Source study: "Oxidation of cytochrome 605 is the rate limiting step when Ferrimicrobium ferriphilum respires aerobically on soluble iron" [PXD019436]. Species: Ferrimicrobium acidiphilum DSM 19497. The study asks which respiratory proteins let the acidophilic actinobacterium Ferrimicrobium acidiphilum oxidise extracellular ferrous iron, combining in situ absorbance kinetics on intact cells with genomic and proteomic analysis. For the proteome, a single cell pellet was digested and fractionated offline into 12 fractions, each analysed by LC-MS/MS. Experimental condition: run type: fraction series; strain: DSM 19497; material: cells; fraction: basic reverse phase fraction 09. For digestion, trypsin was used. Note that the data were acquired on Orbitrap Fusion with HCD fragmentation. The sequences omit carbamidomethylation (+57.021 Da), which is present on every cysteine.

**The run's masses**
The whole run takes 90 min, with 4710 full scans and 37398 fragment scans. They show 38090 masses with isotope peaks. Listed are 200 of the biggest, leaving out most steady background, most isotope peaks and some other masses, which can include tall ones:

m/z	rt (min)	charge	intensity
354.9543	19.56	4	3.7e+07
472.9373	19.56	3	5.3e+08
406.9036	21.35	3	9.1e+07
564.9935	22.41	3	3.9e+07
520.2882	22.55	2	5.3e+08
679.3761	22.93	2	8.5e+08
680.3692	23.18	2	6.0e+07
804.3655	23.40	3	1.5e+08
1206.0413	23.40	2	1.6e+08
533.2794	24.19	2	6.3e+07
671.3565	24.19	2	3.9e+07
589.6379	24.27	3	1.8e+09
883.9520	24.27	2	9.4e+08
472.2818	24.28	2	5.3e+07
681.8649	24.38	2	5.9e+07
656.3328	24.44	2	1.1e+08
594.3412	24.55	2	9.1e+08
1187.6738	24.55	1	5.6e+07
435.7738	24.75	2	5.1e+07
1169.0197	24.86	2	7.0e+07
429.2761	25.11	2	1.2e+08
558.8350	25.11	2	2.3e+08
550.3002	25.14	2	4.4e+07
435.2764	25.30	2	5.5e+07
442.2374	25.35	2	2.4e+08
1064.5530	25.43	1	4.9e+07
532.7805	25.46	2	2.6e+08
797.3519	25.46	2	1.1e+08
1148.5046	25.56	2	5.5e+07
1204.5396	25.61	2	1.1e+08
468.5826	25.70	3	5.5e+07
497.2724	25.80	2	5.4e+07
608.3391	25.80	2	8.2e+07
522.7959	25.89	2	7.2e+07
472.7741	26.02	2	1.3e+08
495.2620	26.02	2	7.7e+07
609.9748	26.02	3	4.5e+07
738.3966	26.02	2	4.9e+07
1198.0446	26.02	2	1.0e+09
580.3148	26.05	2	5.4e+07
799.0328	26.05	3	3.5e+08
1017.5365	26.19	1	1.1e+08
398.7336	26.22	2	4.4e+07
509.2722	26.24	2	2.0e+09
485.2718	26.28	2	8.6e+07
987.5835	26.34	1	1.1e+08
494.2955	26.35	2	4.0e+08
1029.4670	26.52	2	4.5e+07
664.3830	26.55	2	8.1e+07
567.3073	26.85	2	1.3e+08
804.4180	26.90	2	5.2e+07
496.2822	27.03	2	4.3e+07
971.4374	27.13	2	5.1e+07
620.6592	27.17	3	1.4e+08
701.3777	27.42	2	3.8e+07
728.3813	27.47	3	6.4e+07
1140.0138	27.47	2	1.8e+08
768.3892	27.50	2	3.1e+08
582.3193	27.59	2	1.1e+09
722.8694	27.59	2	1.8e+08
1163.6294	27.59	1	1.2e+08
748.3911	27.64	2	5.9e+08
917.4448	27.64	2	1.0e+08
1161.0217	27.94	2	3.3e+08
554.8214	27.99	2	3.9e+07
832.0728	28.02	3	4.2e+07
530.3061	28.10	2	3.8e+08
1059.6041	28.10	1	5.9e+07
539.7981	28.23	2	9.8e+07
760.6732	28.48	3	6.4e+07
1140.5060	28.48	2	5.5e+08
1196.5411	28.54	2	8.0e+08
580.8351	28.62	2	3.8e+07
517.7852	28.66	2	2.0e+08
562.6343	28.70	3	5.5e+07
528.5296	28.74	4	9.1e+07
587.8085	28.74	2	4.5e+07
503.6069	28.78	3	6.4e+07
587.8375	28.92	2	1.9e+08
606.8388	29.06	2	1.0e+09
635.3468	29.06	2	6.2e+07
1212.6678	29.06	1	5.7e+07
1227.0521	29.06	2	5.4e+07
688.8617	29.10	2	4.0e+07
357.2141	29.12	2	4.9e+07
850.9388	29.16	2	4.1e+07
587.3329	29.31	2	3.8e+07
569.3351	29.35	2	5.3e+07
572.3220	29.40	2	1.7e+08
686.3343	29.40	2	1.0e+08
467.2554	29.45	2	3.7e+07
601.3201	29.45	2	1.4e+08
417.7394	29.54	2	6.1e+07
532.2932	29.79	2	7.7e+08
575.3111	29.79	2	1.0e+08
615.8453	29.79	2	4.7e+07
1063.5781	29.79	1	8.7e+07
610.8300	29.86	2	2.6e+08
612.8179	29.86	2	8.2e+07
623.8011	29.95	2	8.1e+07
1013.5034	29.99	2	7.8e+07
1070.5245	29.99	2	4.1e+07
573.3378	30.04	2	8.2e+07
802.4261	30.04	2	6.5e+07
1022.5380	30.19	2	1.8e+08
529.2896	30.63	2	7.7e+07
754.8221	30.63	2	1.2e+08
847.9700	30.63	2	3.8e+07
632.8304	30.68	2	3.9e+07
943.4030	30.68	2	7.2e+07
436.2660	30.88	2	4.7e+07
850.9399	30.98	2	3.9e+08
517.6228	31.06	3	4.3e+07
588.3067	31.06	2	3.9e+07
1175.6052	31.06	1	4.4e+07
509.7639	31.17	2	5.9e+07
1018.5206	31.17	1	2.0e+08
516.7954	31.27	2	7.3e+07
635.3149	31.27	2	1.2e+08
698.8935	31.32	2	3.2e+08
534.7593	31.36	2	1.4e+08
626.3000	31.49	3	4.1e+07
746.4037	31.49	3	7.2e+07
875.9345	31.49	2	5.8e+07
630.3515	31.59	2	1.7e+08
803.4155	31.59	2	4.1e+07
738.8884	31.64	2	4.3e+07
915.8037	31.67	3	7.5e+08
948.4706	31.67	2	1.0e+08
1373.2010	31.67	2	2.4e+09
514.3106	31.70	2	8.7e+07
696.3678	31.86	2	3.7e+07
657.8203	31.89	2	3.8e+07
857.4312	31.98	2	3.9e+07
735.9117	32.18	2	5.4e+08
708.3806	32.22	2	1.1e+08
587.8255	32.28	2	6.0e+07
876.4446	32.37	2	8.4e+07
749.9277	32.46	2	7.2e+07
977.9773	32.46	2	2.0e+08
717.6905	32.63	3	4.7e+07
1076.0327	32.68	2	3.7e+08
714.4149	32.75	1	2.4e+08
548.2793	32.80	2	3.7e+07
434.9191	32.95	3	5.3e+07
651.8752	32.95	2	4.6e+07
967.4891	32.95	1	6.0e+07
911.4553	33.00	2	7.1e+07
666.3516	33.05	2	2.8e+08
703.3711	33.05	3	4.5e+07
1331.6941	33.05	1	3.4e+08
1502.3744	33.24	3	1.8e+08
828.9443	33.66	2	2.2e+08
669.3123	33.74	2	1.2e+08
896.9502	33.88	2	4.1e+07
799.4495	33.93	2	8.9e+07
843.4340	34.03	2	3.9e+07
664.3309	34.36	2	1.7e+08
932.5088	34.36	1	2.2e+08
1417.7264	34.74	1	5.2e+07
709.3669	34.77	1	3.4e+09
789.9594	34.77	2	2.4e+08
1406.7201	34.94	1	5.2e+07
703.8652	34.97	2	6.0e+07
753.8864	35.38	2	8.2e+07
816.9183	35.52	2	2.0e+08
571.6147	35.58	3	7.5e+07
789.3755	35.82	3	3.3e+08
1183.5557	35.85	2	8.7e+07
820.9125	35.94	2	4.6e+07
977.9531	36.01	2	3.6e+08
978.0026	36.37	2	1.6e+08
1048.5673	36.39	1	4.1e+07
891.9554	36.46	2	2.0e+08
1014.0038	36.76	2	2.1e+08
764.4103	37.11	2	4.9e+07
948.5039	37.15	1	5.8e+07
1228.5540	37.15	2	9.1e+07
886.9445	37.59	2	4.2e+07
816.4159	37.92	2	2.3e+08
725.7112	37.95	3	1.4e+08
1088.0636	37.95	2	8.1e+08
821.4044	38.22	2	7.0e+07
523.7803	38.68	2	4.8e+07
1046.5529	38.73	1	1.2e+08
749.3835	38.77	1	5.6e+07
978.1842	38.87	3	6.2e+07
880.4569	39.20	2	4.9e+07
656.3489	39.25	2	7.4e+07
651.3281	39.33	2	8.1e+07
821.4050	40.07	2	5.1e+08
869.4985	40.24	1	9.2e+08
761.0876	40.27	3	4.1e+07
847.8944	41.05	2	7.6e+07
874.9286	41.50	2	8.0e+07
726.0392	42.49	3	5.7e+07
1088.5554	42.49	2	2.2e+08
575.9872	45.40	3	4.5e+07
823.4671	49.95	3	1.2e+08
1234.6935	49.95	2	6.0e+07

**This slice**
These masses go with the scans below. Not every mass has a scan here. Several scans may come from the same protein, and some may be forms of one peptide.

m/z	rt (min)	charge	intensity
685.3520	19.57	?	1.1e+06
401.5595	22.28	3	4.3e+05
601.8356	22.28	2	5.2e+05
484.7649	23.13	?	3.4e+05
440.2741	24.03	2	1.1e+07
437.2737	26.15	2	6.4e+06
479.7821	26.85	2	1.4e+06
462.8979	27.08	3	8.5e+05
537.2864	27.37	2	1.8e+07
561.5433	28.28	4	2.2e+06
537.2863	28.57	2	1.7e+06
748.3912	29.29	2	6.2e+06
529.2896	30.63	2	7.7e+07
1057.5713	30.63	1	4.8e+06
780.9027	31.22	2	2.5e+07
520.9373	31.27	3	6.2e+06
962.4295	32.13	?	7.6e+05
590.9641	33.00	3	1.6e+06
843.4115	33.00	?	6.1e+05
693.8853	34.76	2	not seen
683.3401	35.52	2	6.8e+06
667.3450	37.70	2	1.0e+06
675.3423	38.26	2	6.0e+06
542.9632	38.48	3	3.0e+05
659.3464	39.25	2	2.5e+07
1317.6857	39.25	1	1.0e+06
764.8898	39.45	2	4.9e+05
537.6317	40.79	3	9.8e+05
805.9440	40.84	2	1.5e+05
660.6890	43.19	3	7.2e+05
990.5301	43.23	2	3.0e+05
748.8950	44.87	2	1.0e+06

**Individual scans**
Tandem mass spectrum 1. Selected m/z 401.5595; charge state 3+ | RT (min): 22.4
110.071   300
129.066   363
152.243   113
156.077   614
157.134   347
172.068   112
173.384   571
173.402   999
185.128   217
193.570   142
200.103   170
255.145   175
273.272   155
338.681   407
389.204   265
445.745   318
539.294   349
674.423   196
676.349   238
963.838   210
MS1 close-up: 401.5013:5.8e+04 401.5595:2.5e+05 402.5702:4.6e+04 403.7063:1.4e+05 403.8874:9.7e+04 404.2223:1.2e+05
Assigned peaks: y1+ = 156.08, y7++ = 338.68, b2+ = 129.07, y6+ = 539.29, internal AI-CO = 157.13, y9++ = 445.75, Imm-H = 110.07, y8++ = 389.20, y7+ = 676.35, internal AI = 185.13, y2+ = 255.15, b3+ = 200.10
Possible sequences:
#1 GAAILTHGAGVVH (confidence 0.99)

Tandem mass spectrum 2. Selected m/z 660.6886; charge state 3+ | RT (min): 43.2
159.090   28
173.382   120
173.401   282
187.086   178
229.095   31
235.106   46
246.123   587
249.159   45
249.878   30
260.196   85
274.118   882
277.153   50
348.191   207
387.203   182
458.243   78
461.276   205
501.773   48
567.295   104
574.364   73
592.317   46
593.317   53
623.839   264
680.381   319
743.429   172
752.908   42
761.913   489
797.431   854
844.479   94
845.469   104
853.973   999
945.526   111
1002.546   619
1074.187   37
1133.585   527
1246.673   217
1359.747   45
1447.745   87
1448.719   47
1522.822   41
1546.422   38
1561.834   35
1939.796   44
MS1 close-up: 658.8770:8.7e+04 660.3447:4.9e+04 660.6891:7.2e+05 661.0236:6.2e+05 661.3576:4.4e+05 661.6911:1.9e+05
Assigned peaks: y15++ = 853.97, b2+ = 274.12, y14++ = 797.43, y9+ = 1002.55, a2+ = 246.12, y10+ = 1133.59, y13++ = 761.91, y12++ = 680.38, y11++ = 623.84, y11+ = 1246.67, internal LAY = 348.19, internal LAYL = 461.28, b3+ = 387.20, y6+ = 743.43, y8+ = 945.53, y10++ = 567.30, y7+ = 844.48, y2+ = 260.20, b4+ = 458.24, internal YL = 277.15, y9++ = 501.77, internal AY = 235.11, internal YL-CO = 249.16, y12+ = 1359.75, y13-H2O++ = 752.91, y13+ = 1522.82, Imm-W = 159.09
Possible sequences:
#1 SWLAYLLMGTTPKEELK (confidence 0.99)

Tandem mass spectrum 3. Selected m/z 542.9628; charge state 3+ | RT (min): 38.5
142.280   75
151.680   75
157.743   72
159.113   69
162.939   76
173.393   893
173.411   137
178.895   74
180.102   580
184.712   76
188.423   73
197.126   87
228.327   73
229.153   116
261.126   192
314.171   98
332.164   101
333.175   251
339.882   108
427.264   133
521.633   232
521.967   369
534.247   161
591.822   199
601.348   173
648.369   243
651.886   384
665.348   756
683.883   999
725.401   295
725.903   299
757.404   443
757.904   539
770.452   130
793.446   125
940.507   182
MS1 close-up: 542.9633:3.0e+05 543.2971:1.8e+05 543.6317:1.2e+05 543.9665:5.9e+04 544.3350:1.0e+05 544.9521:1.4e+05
Assigned peaks: y11++ = 683.88, y5+ = 665.35, y12++ isotope = 757.90, y12++ = 757.40, y11-CH4SO++ = 651.89, precursor-CH4SO+++ isotope = 521.97, y12-CH4SO++ isotope = 725.90, y12-CH4SO++ = 725.40, y5++ = 333.18, y10++ = 648.37, precursor-CH4SO+++ = 521.63, y9++ = 591.82, b2+ = 261.13, y7+ = 940.51, y5-CH4SO+ = 601.35, b7-CH4SO+ = 770.45, y6+ = 793.45, b3+ = 332.16, internal ALE = 314.17
Possible sequences:
#1 LM(+15.99)ALELFKPFVM(+15.99)R (confidence 0.99)

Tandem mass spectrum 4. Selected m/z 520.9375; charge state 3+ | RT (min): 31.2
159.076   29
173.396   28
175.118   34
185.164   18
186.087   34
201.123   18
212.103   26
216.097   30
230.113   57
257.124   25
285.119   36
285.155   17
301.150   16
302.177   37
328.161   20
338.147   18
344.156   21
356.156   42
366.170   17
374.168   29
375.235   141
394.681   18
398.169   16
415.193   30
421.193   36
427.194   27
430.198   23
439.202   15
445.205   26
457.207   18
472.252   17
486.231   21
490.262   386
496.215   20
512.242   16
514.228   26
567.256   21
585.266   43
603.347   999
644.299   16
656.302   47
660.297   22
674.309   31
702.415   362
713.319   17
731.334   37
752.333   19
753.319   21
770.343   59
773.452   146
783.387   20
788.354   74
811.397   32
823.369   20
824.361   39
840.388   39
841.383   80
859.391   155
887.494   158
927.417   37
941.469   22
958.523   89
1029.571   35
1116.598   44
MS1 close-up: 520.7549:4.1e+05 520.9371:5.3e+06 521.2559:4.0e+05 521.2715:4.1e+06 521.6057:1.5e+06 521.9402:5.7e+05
Assigned peaks: y5+ = 603.35, y4+ = 490.26, y6+ = 702.42, y8+ = 887.49, b11+ = 859.39, y7+ = 773.45, y3+ = 375.24, y9+ = 958.52, b11-H2O+ = 841.38, b10+ = 788.35, b10-H2O+ = 770.34, internal SAA = 230.11, b9-H2O+ = 656.30, y11+ = 1116.60, b8-H2O+ = 585.27, b5-H2O+ = 356.16, y5++ = 302.18, b4-H2O+ = 285.12, y10+ = 1029.57, y1+ = 175.12, internal AN = 186.09, b9+ = 674.31, b3+ = 216.10, internal AS = 159.08, b5+ = 374.17, b6-H2O+ = 427.19, b6+ = 445.21, b7-H2O+ = 514.23, internal SAA-H2O = 212.10, internal AAN = 257.12, internal SAAN = 344.16, internal AANA = 328.16, internal TV = 201.12, internal NAV = 285.16, y4-H2O+ = 472.25, internal AASA = 301.15
Possible sequences:
#1 GASSAASAANAVIDTVR (confidence 0.99)

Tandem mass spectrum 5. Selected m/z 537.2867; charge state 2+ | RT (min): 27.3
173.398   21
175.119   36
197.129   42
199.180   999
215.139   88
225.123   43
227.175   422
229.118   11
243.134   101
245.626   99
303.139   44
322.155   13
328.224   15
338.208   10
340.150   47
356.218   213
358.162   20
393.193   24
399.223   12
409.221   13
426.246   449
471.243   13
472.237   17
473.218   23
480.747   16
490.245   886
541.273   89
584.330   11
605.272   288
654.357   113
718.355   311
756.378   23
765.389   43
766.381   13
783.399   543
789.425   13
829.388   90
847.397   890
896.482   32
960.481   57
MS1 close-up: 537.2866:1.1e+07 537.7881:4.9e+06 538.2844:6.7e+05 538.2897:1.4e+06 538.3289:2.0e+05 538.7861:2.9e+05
Assigned peaks: a2+ = 199.18, y7+ = 847.40, y4+ = 490.25, y7-CH4SO+ = 783.40, y4-CH4SO+ = 426.25, b2+ = 227.18, y6+ = 718.36, y5+ = 605.27, b3+ = 356.22, y6-CH4SO+ = 654.36, internal IE = 243.13, y4++ = 245.63, y7-H2O+ = 829.39, y5-CH4SO+ = 541.27, internal IE-CO = 215.14, y8+ = 960.48, internal EID-H2O = 340.15, y5++ = 303.14, internal IE-H2O = 225.12, y1+ = 175.12, y8-CH4SO+ = 896.48, y3+ = 393.19, y4-NH3+ = 473.22, internal EID = 358.16, y4-H2O+ = 472.24, y8++ = 480.75, a3+ = 328.22, y2+ = 322.16, internal IEID = 471.24, b5+ = 584.33, internal ID = 229.12, b3-H2O+ = 338.21
Possible sequences:
#1 LIEIDPAM(+15.99)R (confidence 0.99)

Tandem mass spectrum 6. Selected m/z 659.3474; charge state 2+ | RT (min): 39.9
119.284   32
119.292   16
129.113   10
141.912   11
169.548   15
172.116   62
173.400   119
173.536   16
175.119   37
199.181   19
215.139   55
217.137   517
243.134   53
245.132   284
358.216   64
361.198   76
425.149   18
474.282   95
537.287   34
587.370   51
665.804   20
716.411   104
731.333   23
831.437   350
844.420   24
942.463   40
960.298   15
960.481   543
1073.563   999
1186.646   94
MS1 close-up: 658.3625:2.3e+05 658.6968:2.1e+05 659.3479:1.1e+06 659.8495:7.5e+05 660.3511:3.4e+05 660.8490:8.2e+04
Assigned peaks: y8+ = 1073.56, y7+ = 960.48, a2+ = 217.14, y6+ = 831.44, b2+ = 245.13, y5+ = 716.41, y3+ = 474.28, y9+ = 1186.65, y2+ = 361.20, b3+ = 358.22, internal IE-CO = 215.14, internal IE = 243.13, y4+ = 587.37, y7-H2O+ = 942.46, y1+ = 175.12, y8++ = 537.29, b7+ = 844.42, b6+ = 731.33, Imm-R = 129.11
Possible sequences:
#1 MIIEDEILWR (confidence 0.99)

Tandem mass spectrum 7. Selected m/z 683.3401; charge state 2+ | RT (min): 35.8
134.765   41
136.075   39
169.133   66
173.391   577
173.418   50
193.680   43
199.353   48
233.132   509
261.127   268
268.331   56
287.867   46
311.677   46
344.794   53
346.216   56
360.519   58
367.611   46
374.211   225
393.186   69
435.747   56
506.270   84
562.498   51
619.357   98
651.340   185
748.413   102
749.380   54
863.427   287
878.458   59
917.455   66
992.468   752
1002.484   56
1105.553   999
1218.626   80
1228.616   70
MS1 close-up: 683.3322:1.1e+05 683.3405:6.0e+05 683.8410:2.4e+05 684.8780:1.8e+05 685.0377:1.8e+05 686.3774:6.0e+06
Assigned peaks: y8+ = 1105.55, y7+ = 992.47, a2+ = 233.13, y6+ = 863.43, b2+ = 261.13, b3+ = 374.21, precursor-CH4SO++ = 651.34, y4+ = 619.36, y3+ = 506.27, y2+ = 393.19, a3+ = 346.22
Possible sequences:
#1 M(+15.99)IIEDEILW(+31.99)R (confidence 0.90)

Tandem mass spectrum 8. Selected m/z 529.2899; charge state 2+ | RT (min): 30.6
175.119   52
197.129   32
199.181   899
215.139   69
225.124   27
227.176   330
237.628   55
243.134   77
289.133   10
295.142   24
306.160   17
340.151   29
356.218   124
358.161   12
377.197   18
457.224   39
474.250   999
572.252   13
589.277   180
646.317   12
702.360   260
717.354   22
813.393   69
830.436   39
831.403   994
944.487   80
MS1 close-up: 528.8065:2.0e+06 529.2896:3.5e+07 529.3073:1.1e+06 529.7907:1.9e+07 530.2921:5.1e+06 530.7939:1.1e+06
Compared with scan 5, the neutral mass is about 15.99 Da lighter. Shared peaks include that scan's b2+, b3+ and y1+. Shifted by that mass, divided by the ion's charge: that scan's y2+ to 306.16, y3+ to 377.20, y4+ to 474.25, y4++ to 237.63, y5+ to 589.28.
Assigned peaks: y4+ = 474.25, y7+ = 831.40, a2+ = 199.18, b2+ = 227.18, y6+ = 702.36, y5+ = 589.28, b3+ = 356.22, y8+ = 944.49, internal IE = 243.13, internal IE-CO = 215.14, y7-H2O+ = 813.39, y4++ = 237.63, y1+ = 175.12, y4-NH3+ = 457.22, internal EID-H2O = 340.15, internal IE-H2O = 225.12, y5++ = 295.14, y3+ = 377.20, y2+ = 306.16, y5-NH3+ = 572.25, internal EID = 358.16, y2-NH3+ = 289.13
Possible sequences:
#1 LIEIDPAMR (confidence 0.99)

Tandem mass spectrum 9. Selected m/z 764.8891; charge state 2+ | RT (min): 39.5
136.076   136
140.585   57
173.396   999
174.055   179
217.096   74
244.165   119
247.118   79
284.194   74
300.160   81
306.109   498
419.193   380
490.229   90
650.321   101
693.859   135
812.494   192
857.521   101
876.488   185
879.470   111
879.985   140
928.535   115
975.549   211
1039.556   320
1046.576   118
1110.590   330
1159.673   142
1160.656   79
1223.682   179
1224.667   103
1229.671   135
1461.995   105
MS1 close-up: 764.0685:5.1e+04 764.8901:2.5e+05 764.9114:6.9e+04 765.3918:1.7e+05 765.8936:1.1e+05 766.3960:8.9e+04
Assigned peaks: b2+ = 306.11, b3+ = 419.19, y10+ = 1110.59, y9+ = 1039.56, y9-CH4SO+ = 975.55, y8-CH4SO+ = 812.49, y8+ = 876.49, y11+ = 1223.68, y11-CH4SO+ = 1159.67, Imm-Y = 136.08, y2+ = 244.17, b7+ = 879.47, y6+ = 650.32, b4+ = 490.23
Possible sequences:
#1 SW(+31.99)LAYLLM(+15.99)GTTPK (confidence 0.90)

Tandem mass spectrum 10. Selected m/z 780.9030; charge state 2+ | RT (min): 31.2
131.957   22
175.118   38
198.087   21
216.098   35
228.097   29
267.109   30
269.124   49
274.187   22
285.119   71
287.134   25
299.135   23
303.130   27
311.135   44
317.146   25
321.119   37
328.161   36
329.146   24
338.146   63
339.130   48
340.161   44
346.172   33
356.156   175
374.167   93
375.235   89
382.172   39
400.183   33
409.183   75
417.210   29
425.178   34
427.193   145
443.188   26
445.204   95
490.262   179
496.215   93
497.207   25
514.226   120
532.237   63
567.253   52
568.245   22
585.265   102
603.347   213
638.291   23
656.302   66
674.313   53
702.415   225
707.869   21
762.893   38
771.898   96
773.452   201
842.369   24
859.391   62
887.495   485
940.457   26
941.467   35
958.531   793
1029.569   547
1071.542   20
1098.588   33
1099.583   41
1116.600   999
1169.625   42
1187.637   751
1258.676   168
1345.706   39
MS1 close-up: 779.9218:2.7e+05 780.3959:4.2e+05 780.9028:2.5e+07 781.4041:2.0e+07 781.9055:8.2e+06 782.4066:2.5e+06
The same neutral mass as scan 4, in a different charge state and at about the same time. Recurring here: scan 4's y4+, y5+, y6+, y7+, y8+, y9+, y10+ and y11+.
Assigned peaks: y11+ = 1116.60, y9+ = 958.53, y12+ = 1187.64, y10+ = 1029.57, y8+ = 887.50, y6+ = 702.42, y5+ = 603.35, y7+ = 773.45, y4+ = 490.26, b5-H2O+ = 356.16, y13+ = 1258.68, b6-H2O+ = 427.19, b7-H2O+ = 514.23, b8-H2O+ = 585.27, precursor-H2O++ = 771.90, b6+ = 445.20, b5+ = 374.17, y3+ = 375.24, b4-H2O+ = 285.12, b9-H2O+ = 656.30, b7+ = 532.24, b11+ = 859.39, b9+ = 674.31, y12-H2O+ = 1169.63, y11-NH3+ = 1099.58, y14+ = 1345.71, y1+ = 175.12, internal AANA = 328.16, b3+ = 216.10, y11-H2O+ = 1098.59, a5+ = 346.17, a6+ = 417.21, b4+ = 303.13, b12-H2O+ = 940.46, internal ASSA = 317.15, b11-NH3+ = 842.37, y2+ = 274.19, b3-H2O+ = 198.09, y15-H2O++ = 707.87, b13+ = 1071.54
Possible sequences:
#1 GASSAASAANAVIDTVR (confidence 0.99)

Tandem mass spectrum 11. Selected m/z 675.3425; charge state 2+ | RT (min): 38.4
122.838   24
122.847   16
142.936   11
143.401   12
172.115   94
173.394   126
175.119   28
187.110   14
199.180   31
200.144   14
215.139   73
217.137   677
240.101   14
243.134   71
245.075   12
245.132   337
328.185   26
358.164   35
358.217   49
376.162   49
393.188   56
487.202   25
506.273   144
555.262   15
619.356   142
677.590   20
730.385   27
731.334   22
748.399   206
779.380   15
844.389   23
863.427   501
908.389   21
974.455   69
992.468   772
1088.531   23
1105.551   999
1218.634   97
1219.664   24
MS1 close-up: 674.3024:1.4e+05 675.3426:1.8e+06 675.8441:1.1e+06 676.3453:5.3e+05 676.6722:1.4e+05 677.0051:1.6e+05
Compared with scan 7, this peptide measures about 16.00 Da lighter. The peaks in common include that scan's y2+, y3+, y4+, y6+, y7+ and y8+. Moved by the same mass: scan 7's b2+ to 245.13, b3+ to 358.22.
Assigned peaks: y8+ = 1105.55, y7+ = 992.47, a2+ = 217.14, y6+ = 863.43, b2+ = 245.13, y5+ = 748.40, y3+ = 506.27, y4+ = 619.36, y9+ = 1218.63, internal IE-CO = 215.14, internal IE = 243.13, y7-H2O+ = 974.46, y2+ = 393.19, b3+ = 358.22, y2-NH3+ = 376.16, internal IED = 358.16, y1+ = 175.12, y5-H2O+ = 730.39, internal IEDE = 487.20, y8-NH3+ = 1088.53, b6+ = 731.33, internal ED = 245.08
Possible sequences:
#1 MIIEDEILW(+31.99)R (confidence 0.90)

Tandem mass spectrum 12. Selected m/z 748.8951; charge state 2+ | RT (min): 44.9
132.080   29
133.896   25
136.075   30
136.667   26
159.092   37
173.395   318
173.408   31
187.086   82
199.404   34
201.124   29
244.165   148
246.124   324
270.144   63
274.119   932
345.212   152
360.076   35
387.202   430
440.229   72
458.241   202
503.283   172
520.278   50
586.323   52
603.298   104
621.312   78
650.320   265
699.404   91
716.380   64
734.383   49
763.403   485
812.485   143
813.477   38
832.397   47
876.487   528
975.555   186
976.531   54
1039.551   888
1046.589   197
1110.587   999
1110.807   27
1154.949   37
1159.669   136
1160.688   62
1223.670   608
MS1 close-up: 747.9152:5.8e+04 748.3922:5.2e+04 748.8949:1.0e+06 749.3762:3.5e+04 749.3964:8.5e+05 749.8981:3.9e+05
Against scan 9, the neutral mass is about 31.99 Da lighter. Recurring here: scan 9's y2+, y6+, y8+, y9+, y10+ and y11+. Moved by the same mass: scan 9's b2+ to 274.12, b3+ to 387.20, b4+ to 458.24.
Assigned peaks: y10+ = 1110.59, b2+ = 274.12, y9+ = 1039.55, y11+ = 1223.67, y8+ = 876.49, y7+ = 763.40, b3+ = 387.20, a2+ = 246.12, y6+ = 650.32, b4+ = 458.24, y10-CH4SO+ = 1046.59, y9-CH4SO+ = 975.56, y5+ = 503.28, y3+ = 345.21, y2+ = 244.17, y8-CH4SO+ = 812.49, y11-CH4SO+ = 1159.67, b5-H2O+ = 603.30, y7-CH4SO+ = 699.40, b4-H2O+ = 440.23, b6-H2O+ = 716.38, y6-CH4SO+ = 586.32, y9++ = 520.28, b6+ = 734.38, Imm-W = 159.09, Imm-Y = 136.08
Possible sequences:
#1 SWLAYLLM(+15.99)GTTPK (confidence 0.99)

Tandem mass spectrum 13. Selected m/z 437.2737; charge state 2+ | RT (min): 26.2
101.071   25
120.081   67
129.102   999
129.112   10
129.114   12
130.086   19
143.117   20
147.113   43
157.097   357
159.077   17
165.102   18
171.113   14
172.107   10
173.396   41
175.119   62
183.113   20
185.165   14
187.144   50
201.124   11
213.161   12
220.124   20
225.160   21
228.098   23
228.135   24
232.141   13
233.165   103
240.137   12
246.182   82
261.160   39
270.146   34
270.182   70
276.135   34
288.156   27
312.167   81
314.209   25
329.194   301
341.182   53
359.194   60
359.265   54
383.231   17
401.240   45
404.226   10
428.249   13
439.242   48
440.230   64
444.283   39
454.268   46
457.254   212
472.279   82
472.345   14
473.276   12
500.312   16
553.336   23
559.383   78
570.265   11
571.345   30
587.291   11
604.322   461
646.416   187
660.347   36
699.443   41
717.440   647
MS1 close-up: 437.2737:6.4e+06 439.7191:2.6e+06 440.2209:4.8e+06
Assigned peaks: a2+ = 129.10, y7+ = 717.44, b2+ = 157.10, y6+ = 646.42, y2+ = 246.18, y5+ = 559.38, internal ASSL = 359.19, y3+ = 359.27, internal SSLL = 401.24, y1+ = 147.11, y7-H2O+ = 699.44, internal SSL-H2O = 270.15, internal SSL = 288.16, internal SLL = 314.21, b3+ = 228.14, internal VA-CO = 143.12, internal SL-H2O = 183.11, y1-NH3+ = 130.09, internal AS = 159.08, y4+ = 472.35, internal VA = 171.11, internal LV-CO = 185.17, internal LV = 213.16, internal SL = 201.12
Possible sequences:
#1 GVASSLLVK (confidence 0.99)

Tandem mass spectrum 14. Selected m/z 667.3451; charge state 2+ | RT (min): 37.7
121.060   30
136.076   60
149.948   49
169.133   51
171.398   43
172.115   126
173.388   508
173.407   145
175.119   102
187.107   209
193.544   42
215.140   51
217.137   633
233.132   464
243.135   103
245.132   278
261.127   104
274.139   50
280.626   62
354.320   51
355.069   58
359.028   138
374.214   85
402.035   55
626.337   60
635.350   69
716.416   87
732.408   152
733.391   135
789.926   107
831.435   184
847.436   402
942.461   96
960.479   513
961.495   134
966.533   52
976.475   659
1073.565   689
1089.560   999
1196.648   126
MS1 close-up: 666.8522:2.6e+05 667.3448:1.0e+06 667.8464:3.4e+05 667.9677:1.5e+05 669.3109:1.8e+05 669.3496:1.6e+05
Relative to scan 6, this peptide measures about 16.00 Da heavier. Shared peaks include that scan's y1+, y5+, y6+, y7+ and y8+. Shifted by that mass: scan 6's b2+ to 261.13, b3+ to 374.21.
Assigned peaks: y8+ = 1073.57, y7+ = 960.48, a2+ = 233.13, y6+ = 831.44, b2+ = 261.13, y1+ = 175.12, y7-H2O+ = 942.46, y5+ = 716.42, b3+ = 374.21, precursor-CH4SO++ = 635.35
Possible sequences:
#1 M(+15.99)IIEDEILWR (confidence 0.99)

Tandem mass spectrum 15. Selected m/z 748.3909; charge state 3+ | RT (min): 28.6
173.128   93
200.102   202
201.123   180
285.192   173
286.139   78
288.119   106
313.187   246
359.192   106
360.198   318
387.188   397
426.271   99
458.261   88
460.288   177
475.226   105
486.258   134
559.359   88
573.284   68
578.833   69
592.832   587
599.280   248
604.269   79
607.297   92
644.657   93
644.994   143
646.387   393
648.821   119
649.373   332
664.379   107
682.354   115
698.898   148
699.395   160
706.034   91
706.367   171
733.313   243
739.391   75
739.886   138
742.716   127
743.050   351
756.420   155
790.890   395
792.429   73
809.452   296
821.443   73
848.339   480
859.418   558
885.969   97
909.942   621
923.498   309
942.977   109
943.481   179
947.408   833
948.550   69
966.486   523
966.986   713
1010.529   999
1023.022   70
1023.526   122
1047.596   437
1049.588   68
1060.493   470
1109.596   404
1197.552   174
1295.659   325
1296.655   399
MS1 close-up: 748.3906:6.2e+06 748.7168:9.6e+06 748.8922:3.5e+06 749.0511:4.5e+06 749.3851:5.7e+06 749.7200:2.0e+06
Assigned peaks: b13++ = 592.83, b12+ = 1047.60, b14++ = 649.37, y3+ = 360.20, b4+ = 313.19, b3+ = 200.10, a4+ = 285.19, b16++ = 756.42, precursor-NH3+++ = 742.72, b7+ = 664.38, b5+ = 426.27, b9+ = 792.43
Possible sequences:
#1 GAAILTHGAGVVHLVDEENGQR (confidence 0.99)
Another precursor seems to contribute: VTGEVSNYSVTLAR, 2+, precursor 748.39. Ions: b2+ = 201.12, b4+ = 387.19, y4+ = 460.29, b5+ = 486.26, y5+ = 559.36, b6+ = 573.28, y6+ = 646.39, y7+ = 809.45, y8+ = 923.50, y9+ = 1010.53, y10+ = 1109.60, y12+ = 1295.66

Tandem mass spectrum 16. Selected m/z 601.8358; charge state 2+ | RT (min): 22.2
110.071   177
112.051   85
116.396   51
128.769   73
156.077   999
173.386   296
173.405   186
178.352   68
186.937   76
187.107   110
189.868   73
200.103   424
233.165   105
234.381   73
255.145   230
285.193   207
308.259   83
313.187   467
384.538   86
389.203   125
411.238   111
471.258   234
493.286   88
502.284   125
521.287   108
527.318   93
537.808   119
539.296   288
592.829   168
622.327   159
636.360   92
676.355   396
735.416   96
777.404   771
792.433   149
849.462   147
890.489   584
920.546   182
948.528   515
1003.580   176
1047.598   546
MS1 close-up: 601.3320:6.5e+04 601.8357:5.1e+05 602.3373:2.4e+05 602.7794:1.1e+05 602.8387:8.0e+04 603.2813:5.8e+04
The same neutral mass as scan 1, at another charge and at about the same time. The peaks in common include scan 1's b3+, y1+, y2+, y6+, y7+ and y8++.
Assigned peaks: y1+ = 156.08, y8+ = 777.40, y9+ = 890.49, b12+ = 1047.60, b11+ = 948.53, b4+ = 313.19, b3+ = 200.10, y7+ = 676.36, y6+ = 539.30, y2+ = 255.15, a4+ = 285.19, Imm-H = 110.07, y10+ = 1003.58, precursor-H2O++ = 592.83, b9+ = 792.43, b10+ = 849.46, y8++ = 389.20, y10++ = 502.28, y11++ = 537.81, y4+ = 411.24, b6+ = 527.32, y10-H2O++ = 493.29
Possible sequences:
#1 GAAILTHGAGVVH (confidence 0.99)

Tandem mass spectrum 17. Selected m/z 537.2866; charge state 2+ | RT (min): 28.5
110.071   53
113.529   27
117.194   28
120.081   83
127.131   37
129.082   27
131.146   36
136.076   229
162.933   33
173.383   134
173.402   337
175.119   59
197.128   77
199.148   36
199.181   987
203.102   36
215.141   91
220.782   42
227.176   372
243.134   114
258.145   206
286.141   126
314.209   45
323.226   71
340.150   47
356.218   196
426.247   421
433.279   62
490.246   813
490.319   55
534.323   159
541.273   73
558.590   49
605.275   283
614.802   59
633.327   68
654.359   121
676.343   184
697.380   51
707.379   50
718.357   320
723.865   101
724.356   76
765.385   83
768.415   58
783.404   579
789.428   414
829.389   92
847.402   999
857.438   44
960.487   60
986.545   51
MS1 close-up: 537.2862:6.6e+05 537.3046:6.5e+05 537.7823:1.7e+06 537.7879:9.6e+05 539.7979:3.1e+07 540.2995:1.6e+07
Same precursor as scan 5. Shared peaks include scan 5's b2+, b3+, y1+, y4+, y5+, y6+, y7+ and y8+.
Assigned peaks: y7+ = 847.40, a2+ = 199.18, y4+ = 490.25, y7-CH4SO+ = 783.40, y4-CH4SO+ = 426.25, b2+ = 227.18, y6+ = 718.36, y5+ = 605.28, b3+ = 356.22, y6-CH4SO+ = 654.36, internal IE = 243.13, y7-H2O+ = 829.39, internal IE-CO = 215.14, y5-CH4SO+ = 541.27, y8+ = 960.49, y1+ = 175.12
Possible sequences:
#1 LIEIDPAM(+15.99)R (confidence 0.99)

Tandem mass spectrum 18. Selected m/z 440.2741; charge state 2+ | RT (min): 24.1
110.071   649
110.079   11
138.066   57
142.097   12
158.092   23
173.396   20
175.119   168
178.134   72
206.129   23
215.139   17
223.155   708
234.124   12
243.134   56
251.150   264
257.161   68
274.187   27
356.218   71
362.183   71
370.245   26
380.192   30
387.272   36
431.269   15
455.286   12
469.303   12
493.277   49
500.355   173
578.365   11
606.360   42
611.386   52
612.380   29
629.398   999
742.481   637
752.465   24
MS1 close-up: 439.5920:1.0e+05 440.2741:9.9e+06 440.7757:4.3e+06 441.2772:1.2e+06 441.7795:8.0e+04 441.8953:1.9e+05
Assigned peaks: y5+ = 629.40, a2+ = 223.16, Imm-H = 110.07, y6+ = 742.48, b2+ = 251.15, y4+ = 500.36, y1+ = 175.12, internal IEL = 356.22, b3-H2O+ = 362.18, y2-NH3+ = 257.16, internal IE = 243.13, y5-H2O+ = 611.39, b4+ = 493.28, b5+ = 606.36, y3+ = 387.27, b3+ = 380.19, y2+ = 274.19, y3-NH3+ = 370.25, y1-NH3+ = 158.09, internal IE-CO = 215.14, precursor-H2O++ = 431.27, internal ELIV = 455.29, internal IELI = 469.30, a5+ = 578.37
Possible sequences:
#1 HIELIVR (confidence 0.99)

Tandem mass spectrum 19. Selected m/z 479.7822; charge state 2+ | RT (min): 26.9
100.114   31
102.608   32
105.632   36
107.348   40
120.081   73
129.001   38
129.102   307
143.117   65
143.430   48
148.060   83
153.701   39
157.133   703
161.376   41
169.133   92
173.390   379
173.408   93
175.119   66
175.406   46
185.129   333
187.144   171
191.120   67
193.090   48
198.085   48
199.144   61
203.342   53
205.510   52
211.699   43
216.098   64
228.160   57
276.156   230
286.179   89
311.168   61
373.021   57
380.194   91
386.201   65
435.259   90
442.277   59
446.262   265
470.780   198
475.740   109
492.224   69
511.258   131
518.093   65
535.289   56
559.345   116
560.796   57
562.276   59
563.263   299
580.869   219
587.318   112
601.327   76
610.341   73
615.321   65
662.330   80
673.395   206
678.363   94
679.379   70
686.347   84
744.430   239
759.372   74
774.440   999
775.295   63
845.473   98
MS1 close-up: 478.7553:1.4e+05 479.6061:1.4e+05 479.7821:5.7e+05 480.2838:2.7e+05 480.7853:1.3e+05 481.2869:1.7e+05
Assigned peaks: y7+ = 774.44, a2+ = 157.13, b2+ = 185.13, y4+ = 446.26, y2+ = 276.16, y6+ = 673.40, precursor-H2O++ = 470.78, y5+ = 559.35, y8-H2O++ = 435.26, b3+ = 286.18, y1+ = 148.06, internal TNLG = 386.20, internal TN = 216.10
Possible sequences:
#1 ALTNLGLKE (confidence 0.99)

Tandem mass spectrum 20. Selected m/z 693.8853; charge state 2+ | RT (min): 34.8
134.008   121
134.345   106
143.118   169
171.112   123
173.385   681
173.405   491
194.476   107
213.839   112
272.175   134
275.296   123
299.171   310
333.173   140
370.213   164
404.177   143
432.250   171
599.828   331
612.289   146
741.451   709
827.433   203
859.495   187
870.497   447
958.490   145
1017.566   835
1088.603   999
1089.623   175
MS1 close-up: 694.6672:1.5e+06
Assigned peaks: y10+ = 1088.60, y9+ = 1017.57, y7+ = 741.45, y8+ = 870.50, y11-H2O++ = 599.83, b3+ = 299.17, y4+ = 432.25, a2+ = 143.12, b4+ = 370.21, y3+ = 333.17, b2+ = 171.11
Possible sequences:
#1 GIQAFEPVLVEGK (confidence 0.99)

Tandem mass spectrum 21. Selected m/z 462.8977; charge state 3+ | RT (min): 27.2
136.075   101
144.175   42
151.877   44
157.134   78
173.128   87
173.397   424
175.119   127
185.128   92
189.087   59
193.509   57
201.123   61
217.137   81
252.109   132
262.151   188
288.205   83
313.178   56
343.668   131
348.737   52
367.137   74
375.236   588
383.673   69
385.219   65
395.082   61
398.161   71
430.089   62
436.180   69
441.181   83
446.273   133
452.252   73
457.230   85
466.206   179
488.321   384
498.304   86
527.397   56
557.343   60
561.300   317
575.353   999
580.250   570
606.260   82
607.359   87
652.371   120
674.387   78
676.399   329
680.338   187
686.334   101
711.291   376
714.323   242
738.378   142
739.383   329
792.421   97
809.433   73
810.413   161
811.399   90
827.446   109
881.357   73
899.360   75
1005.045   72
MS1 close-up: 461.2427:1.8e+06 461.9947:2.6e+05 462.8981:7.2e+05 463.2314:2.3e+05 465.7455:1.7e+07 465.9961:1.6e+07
Assigned peaks: y5+ = 575.35, y3+ = 375.24, b5+ = 580.25, y4+ = 488.32, b6+ = 711.29, y6+ = 676.40, y2+ = 262.15, b4+ = 466.21, b2+ = 252.11, y1+ = 175.12, internal SI-CO = 173.13, precursor-NH3+++ = 457.23, b8-H2O++ = 441.18, b8+ = 899.36, b3+ = 367.14, b8-H2O+ = 881.36, b7-NH3++ = 398.16, internal SI = 201.12, y5-H2O+ = 557.34, internal TS = 189.09
Possible sequences:
#1 NHDVNMTSILSR (confidence 0.99)

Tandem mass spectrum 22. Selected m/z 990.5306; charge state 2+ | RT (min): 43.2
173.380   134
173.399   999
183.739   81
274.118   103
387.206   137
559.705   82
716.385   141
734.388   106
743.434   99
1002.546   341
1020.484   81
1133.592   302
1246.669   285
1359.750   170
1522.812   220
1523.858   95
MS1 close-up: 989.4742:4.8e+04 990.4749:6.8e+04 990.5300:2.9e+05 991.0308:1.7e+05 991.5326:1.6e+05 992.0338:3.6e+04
The same neutral mass as scan 2, in a different charge state and at about the same time. Shared peaks include scan 2's b2+, b3+, y6+, y9+, y10+, y11+, y12+ and y13+.
Assigned peaks: y9+ = 1002.55, y10+ = 1133.59, y11+ = 1246.67, y13+ = 1522.81, y12+ = 1359.75, b6-H2O+ = 716.39, b3+ = 387.21, b6+ = 734.39, b2+ = 274.12, y6+ = 743.43
Possible sequences:
#1 SWLAYLLMGTTPKEELK (confidence 0.99)

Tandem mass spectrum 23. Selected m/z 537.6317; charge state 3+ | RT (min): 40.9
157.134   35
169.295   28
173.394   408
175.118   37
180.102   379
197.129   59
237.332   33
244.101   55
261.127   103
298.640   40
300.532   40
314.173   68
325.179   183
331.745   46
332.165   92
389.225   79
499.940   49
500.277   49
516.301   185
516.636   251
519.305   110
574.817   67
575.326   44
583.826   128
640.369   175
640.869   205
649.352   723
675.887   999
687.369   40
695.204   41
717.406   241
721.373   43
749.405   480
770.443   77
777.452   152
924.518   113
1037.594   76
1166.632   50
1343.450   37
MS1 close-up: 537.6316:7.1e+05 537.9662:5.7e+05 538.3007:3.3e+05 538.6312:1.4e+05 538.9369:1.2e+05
Relative to scan 3, this peptide measures about 15.99 Da lighter. Shared peaks include that scan's b2+ and b3+. Shifted by that mass, divided by the ion's charge: that scan's y5+ to 649.35, y5++ to 325.18, y6+ to 777.45, y7+ to 924.52, y9++ to 583.83.
Assigned peaks: y11++ = 675.89, y5+ = 649.35, y12++ = 749.41, precursor-CH4SO+++ isotope = 516.64, y12-CH4SO++ = 717.41, y10++ isotope = 640.87, precursor-CH4SO+++ = 516.30, y5++ = 325.18, y10++ = 640.37, y6+ = 777.45, y9++ = 583.83, y7+ = 924.52, y8++ = 519.31, b2+ = 261.13, b3+ = 332.17, y6++ = 389.23, b7-CH4SO+ = 770.44, y8+ = 1037.59, internal ALE = 314.17, y9-H2O++ = 574.82, b2-CH4SO+ = 197.13, y9+ = 1166.63, y12+++ isotope = 500.28, y12+++ = 499.94, b6+ = 687.37, y1+ = 175.12
Possible sequences:
#1 LM(+15.99)ALELFKPFVMR (confidence 0.99)

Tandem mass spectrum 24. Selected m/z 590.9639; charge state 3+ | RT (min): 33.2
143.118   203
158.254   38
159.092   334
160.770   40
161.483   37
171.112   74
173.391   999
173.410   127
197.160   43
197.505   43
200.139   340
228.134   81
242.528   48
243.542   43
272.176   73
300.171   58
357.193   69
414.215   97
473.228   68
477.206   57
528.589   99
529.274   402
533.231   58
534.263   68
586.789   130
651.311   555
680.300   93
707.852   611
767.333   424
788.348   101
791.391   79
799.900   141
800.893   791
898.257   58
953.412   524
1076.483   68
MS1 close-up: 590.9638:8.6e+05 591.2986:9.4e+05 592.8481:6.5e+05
Assigned peaks: y13++ = 800.89, y12++ = 707.85, y11++ = 651.31, y9++ = 529.27, Imm-W = 159.09, a2+ = 143.12, y10++ = 586.79, y7+ = 788.35, b2+ = 171.11, internal IW-CO = 272.18, b3+ = 357.19, y13+++ = 534.26, internal IW = 300.17
Possible sequences:
#1 GIWLEDLRPDQ(+0.98)SGQR (confidence 0.40)
#2 GIWLEDLRPDQSGQ(+0.98)R (confidence 0.40)
The doubt is over which residue is modified.

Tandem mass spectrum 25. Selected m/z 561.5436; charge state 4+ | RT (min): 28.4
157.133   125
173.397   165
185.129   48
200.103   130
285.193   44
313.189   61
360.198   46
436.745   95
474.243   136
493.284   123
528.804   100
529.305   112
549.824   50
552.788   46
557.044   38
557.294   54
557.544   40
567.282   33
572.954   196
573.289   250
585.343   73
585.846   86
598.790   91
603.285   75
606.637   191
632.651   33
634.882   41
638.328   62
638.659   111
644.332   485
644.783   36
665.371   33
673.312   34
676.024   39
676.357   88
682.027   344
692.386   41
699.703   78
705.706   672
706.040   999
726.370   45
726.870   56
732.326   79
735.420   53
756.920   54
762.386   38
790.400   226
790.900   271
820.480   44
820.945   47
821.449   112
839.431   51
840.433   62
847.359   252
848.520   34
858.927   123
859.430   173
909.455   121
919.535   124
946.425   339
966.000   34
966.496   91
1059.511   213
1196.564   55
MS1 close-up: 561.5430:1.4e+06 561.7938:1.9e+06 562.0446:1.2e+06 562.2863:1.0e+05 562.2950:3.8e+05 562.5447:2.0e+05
Same neutral mass as scan 15, at another charge and at about the same time. Recurring here: that scan's b3+, b4+ and y3+.
Assigned peaks: y20+++ isotope = 706.04, y20+++ = 705.71, y18+++ = 644.33, y19+++ = 682.03, y8+ = 946.43, y15++ isotope = 790.90, y7+ = 847.36, y16+++ isotope = 573.29, y15++ = 790.40, y9+ = 1059.51, y16+++ = 572.95, y17+++ = 606.64, y16++ isotope = 859.43, y4+ = 474.24, b3+ = 200.10, internal AI-CO = 157.13, y16++ = 858.93, y17++ = 909.46, y10++ = 598.79, y6+ = 732.33, y5+ = 603.29, b4+ = 313.19, y13++ isotope = 726.87, y10+ = 1196.56, precursor-NH3++++ = 557.29, internal AI = 185.13, b17++ = 820.95, y3+ = 360.20, y13++ = 726.37, a4+ = 285.19, precursor-NH3++++ isotope = 557.54, precursor-H2O++++ = 557.04, y18++ = 966.00
Possible sequences:
#1 GAAILTHGAGVVHLVDEENGQR (confidence 0.99)

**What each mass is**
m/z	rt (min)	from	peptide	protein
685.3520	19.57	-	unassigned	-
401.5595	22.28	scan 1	GAAILTHGAGVVH	rpoC
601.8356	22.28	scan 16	GAAILTHGAGVVH	rpoC
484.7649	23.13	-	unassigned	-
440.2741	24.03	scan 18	HIELIVR	rpoC
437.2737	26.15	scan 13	GVASSLLVK	argJ
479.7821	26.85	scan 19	ALTNLGLKE	rplL
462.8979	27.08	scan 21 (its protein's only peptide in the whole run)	NHDVNMTSILSR	pheA2 (rests on one peptide)
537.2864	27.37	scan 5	LIEIDPAM(+15.99)R	mdh
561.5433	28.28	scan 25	GAAILTHGAGVVHLVDEENGQR	rpoC
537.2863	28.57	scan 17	LIEIDPAM(+15.99)R	mdh
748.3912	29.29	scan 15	GAAILTHGAGVVHLVDEENGQR	rpoC
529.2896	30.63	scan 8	LIEIDPAMR	mdh
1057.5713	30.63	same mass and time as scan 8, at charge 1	LIEIDPAMR	mdh
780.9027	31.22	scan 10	GASSAASAANAVIDTVR	mdh
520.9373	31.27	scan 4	GASSAASAANAVIDTVR	mdh
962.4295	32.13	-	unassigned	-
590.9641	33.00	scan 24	GIWLEDLRPDQ(+0.98)SGQR (site uncertain)	rpoC
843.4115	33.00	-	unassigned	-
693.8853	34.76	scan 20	GIQAFEPVLVEGK	rpoC
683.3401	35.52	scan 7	M(+15.99)IIEDEILW(+31.99)R	rpoC
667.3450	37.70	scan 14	M(+15.99)IIEDEILWR	rpoC
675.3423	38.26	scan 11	MIIEDEILW(+31.99)R	rpoC
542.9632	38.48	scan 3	LM(+15.99)ALELFKPFVM(+15.99)R	rpoC
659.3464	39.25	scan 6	MIIEDEILWR	rpoC
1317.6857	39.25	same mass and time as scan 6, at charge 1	MIIEDEILWR	rpoC
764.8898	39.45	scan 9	SW(+31.99)LAYLLM(+15.99)GTTPK	rpoC
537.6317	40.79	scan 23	LM(+15.99)ALELFKPFVMR	rpoC
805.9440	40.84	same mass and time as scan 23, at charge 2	LM(+15.99)ALELFKPFVMR	rpoC
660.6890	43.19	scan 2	SWLAYLLMGTTPKEELK	rpoC
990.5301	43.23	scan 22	SWLAYLLMGTTPKEELK	rpoC
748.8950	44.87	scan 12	SWLAYLLM(+15.99)GTTPK	rpoC

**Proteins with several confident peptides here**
- Scans 1, 2, 3, 6, 7, 9, 11, 12, 14, 15, 16, 18, 20, 22, 23, 24 and 25: 9 peptides of DNA-directed RNA polymerase subunit beta' (rpoC, A0A0D8FX28). These scans cover residues 112-128, 240-249, 465-477, 527-539, 892-906, 1036-1057 and 1134-1140 of its 1281 residues.
- Scans 4, 5, 8, 10 and 17: 2 peptides of Malate dehydrogenase (mdh, A0A0D8FV66). These scans cover residues 40-48 and 235-251 of its 327 residues.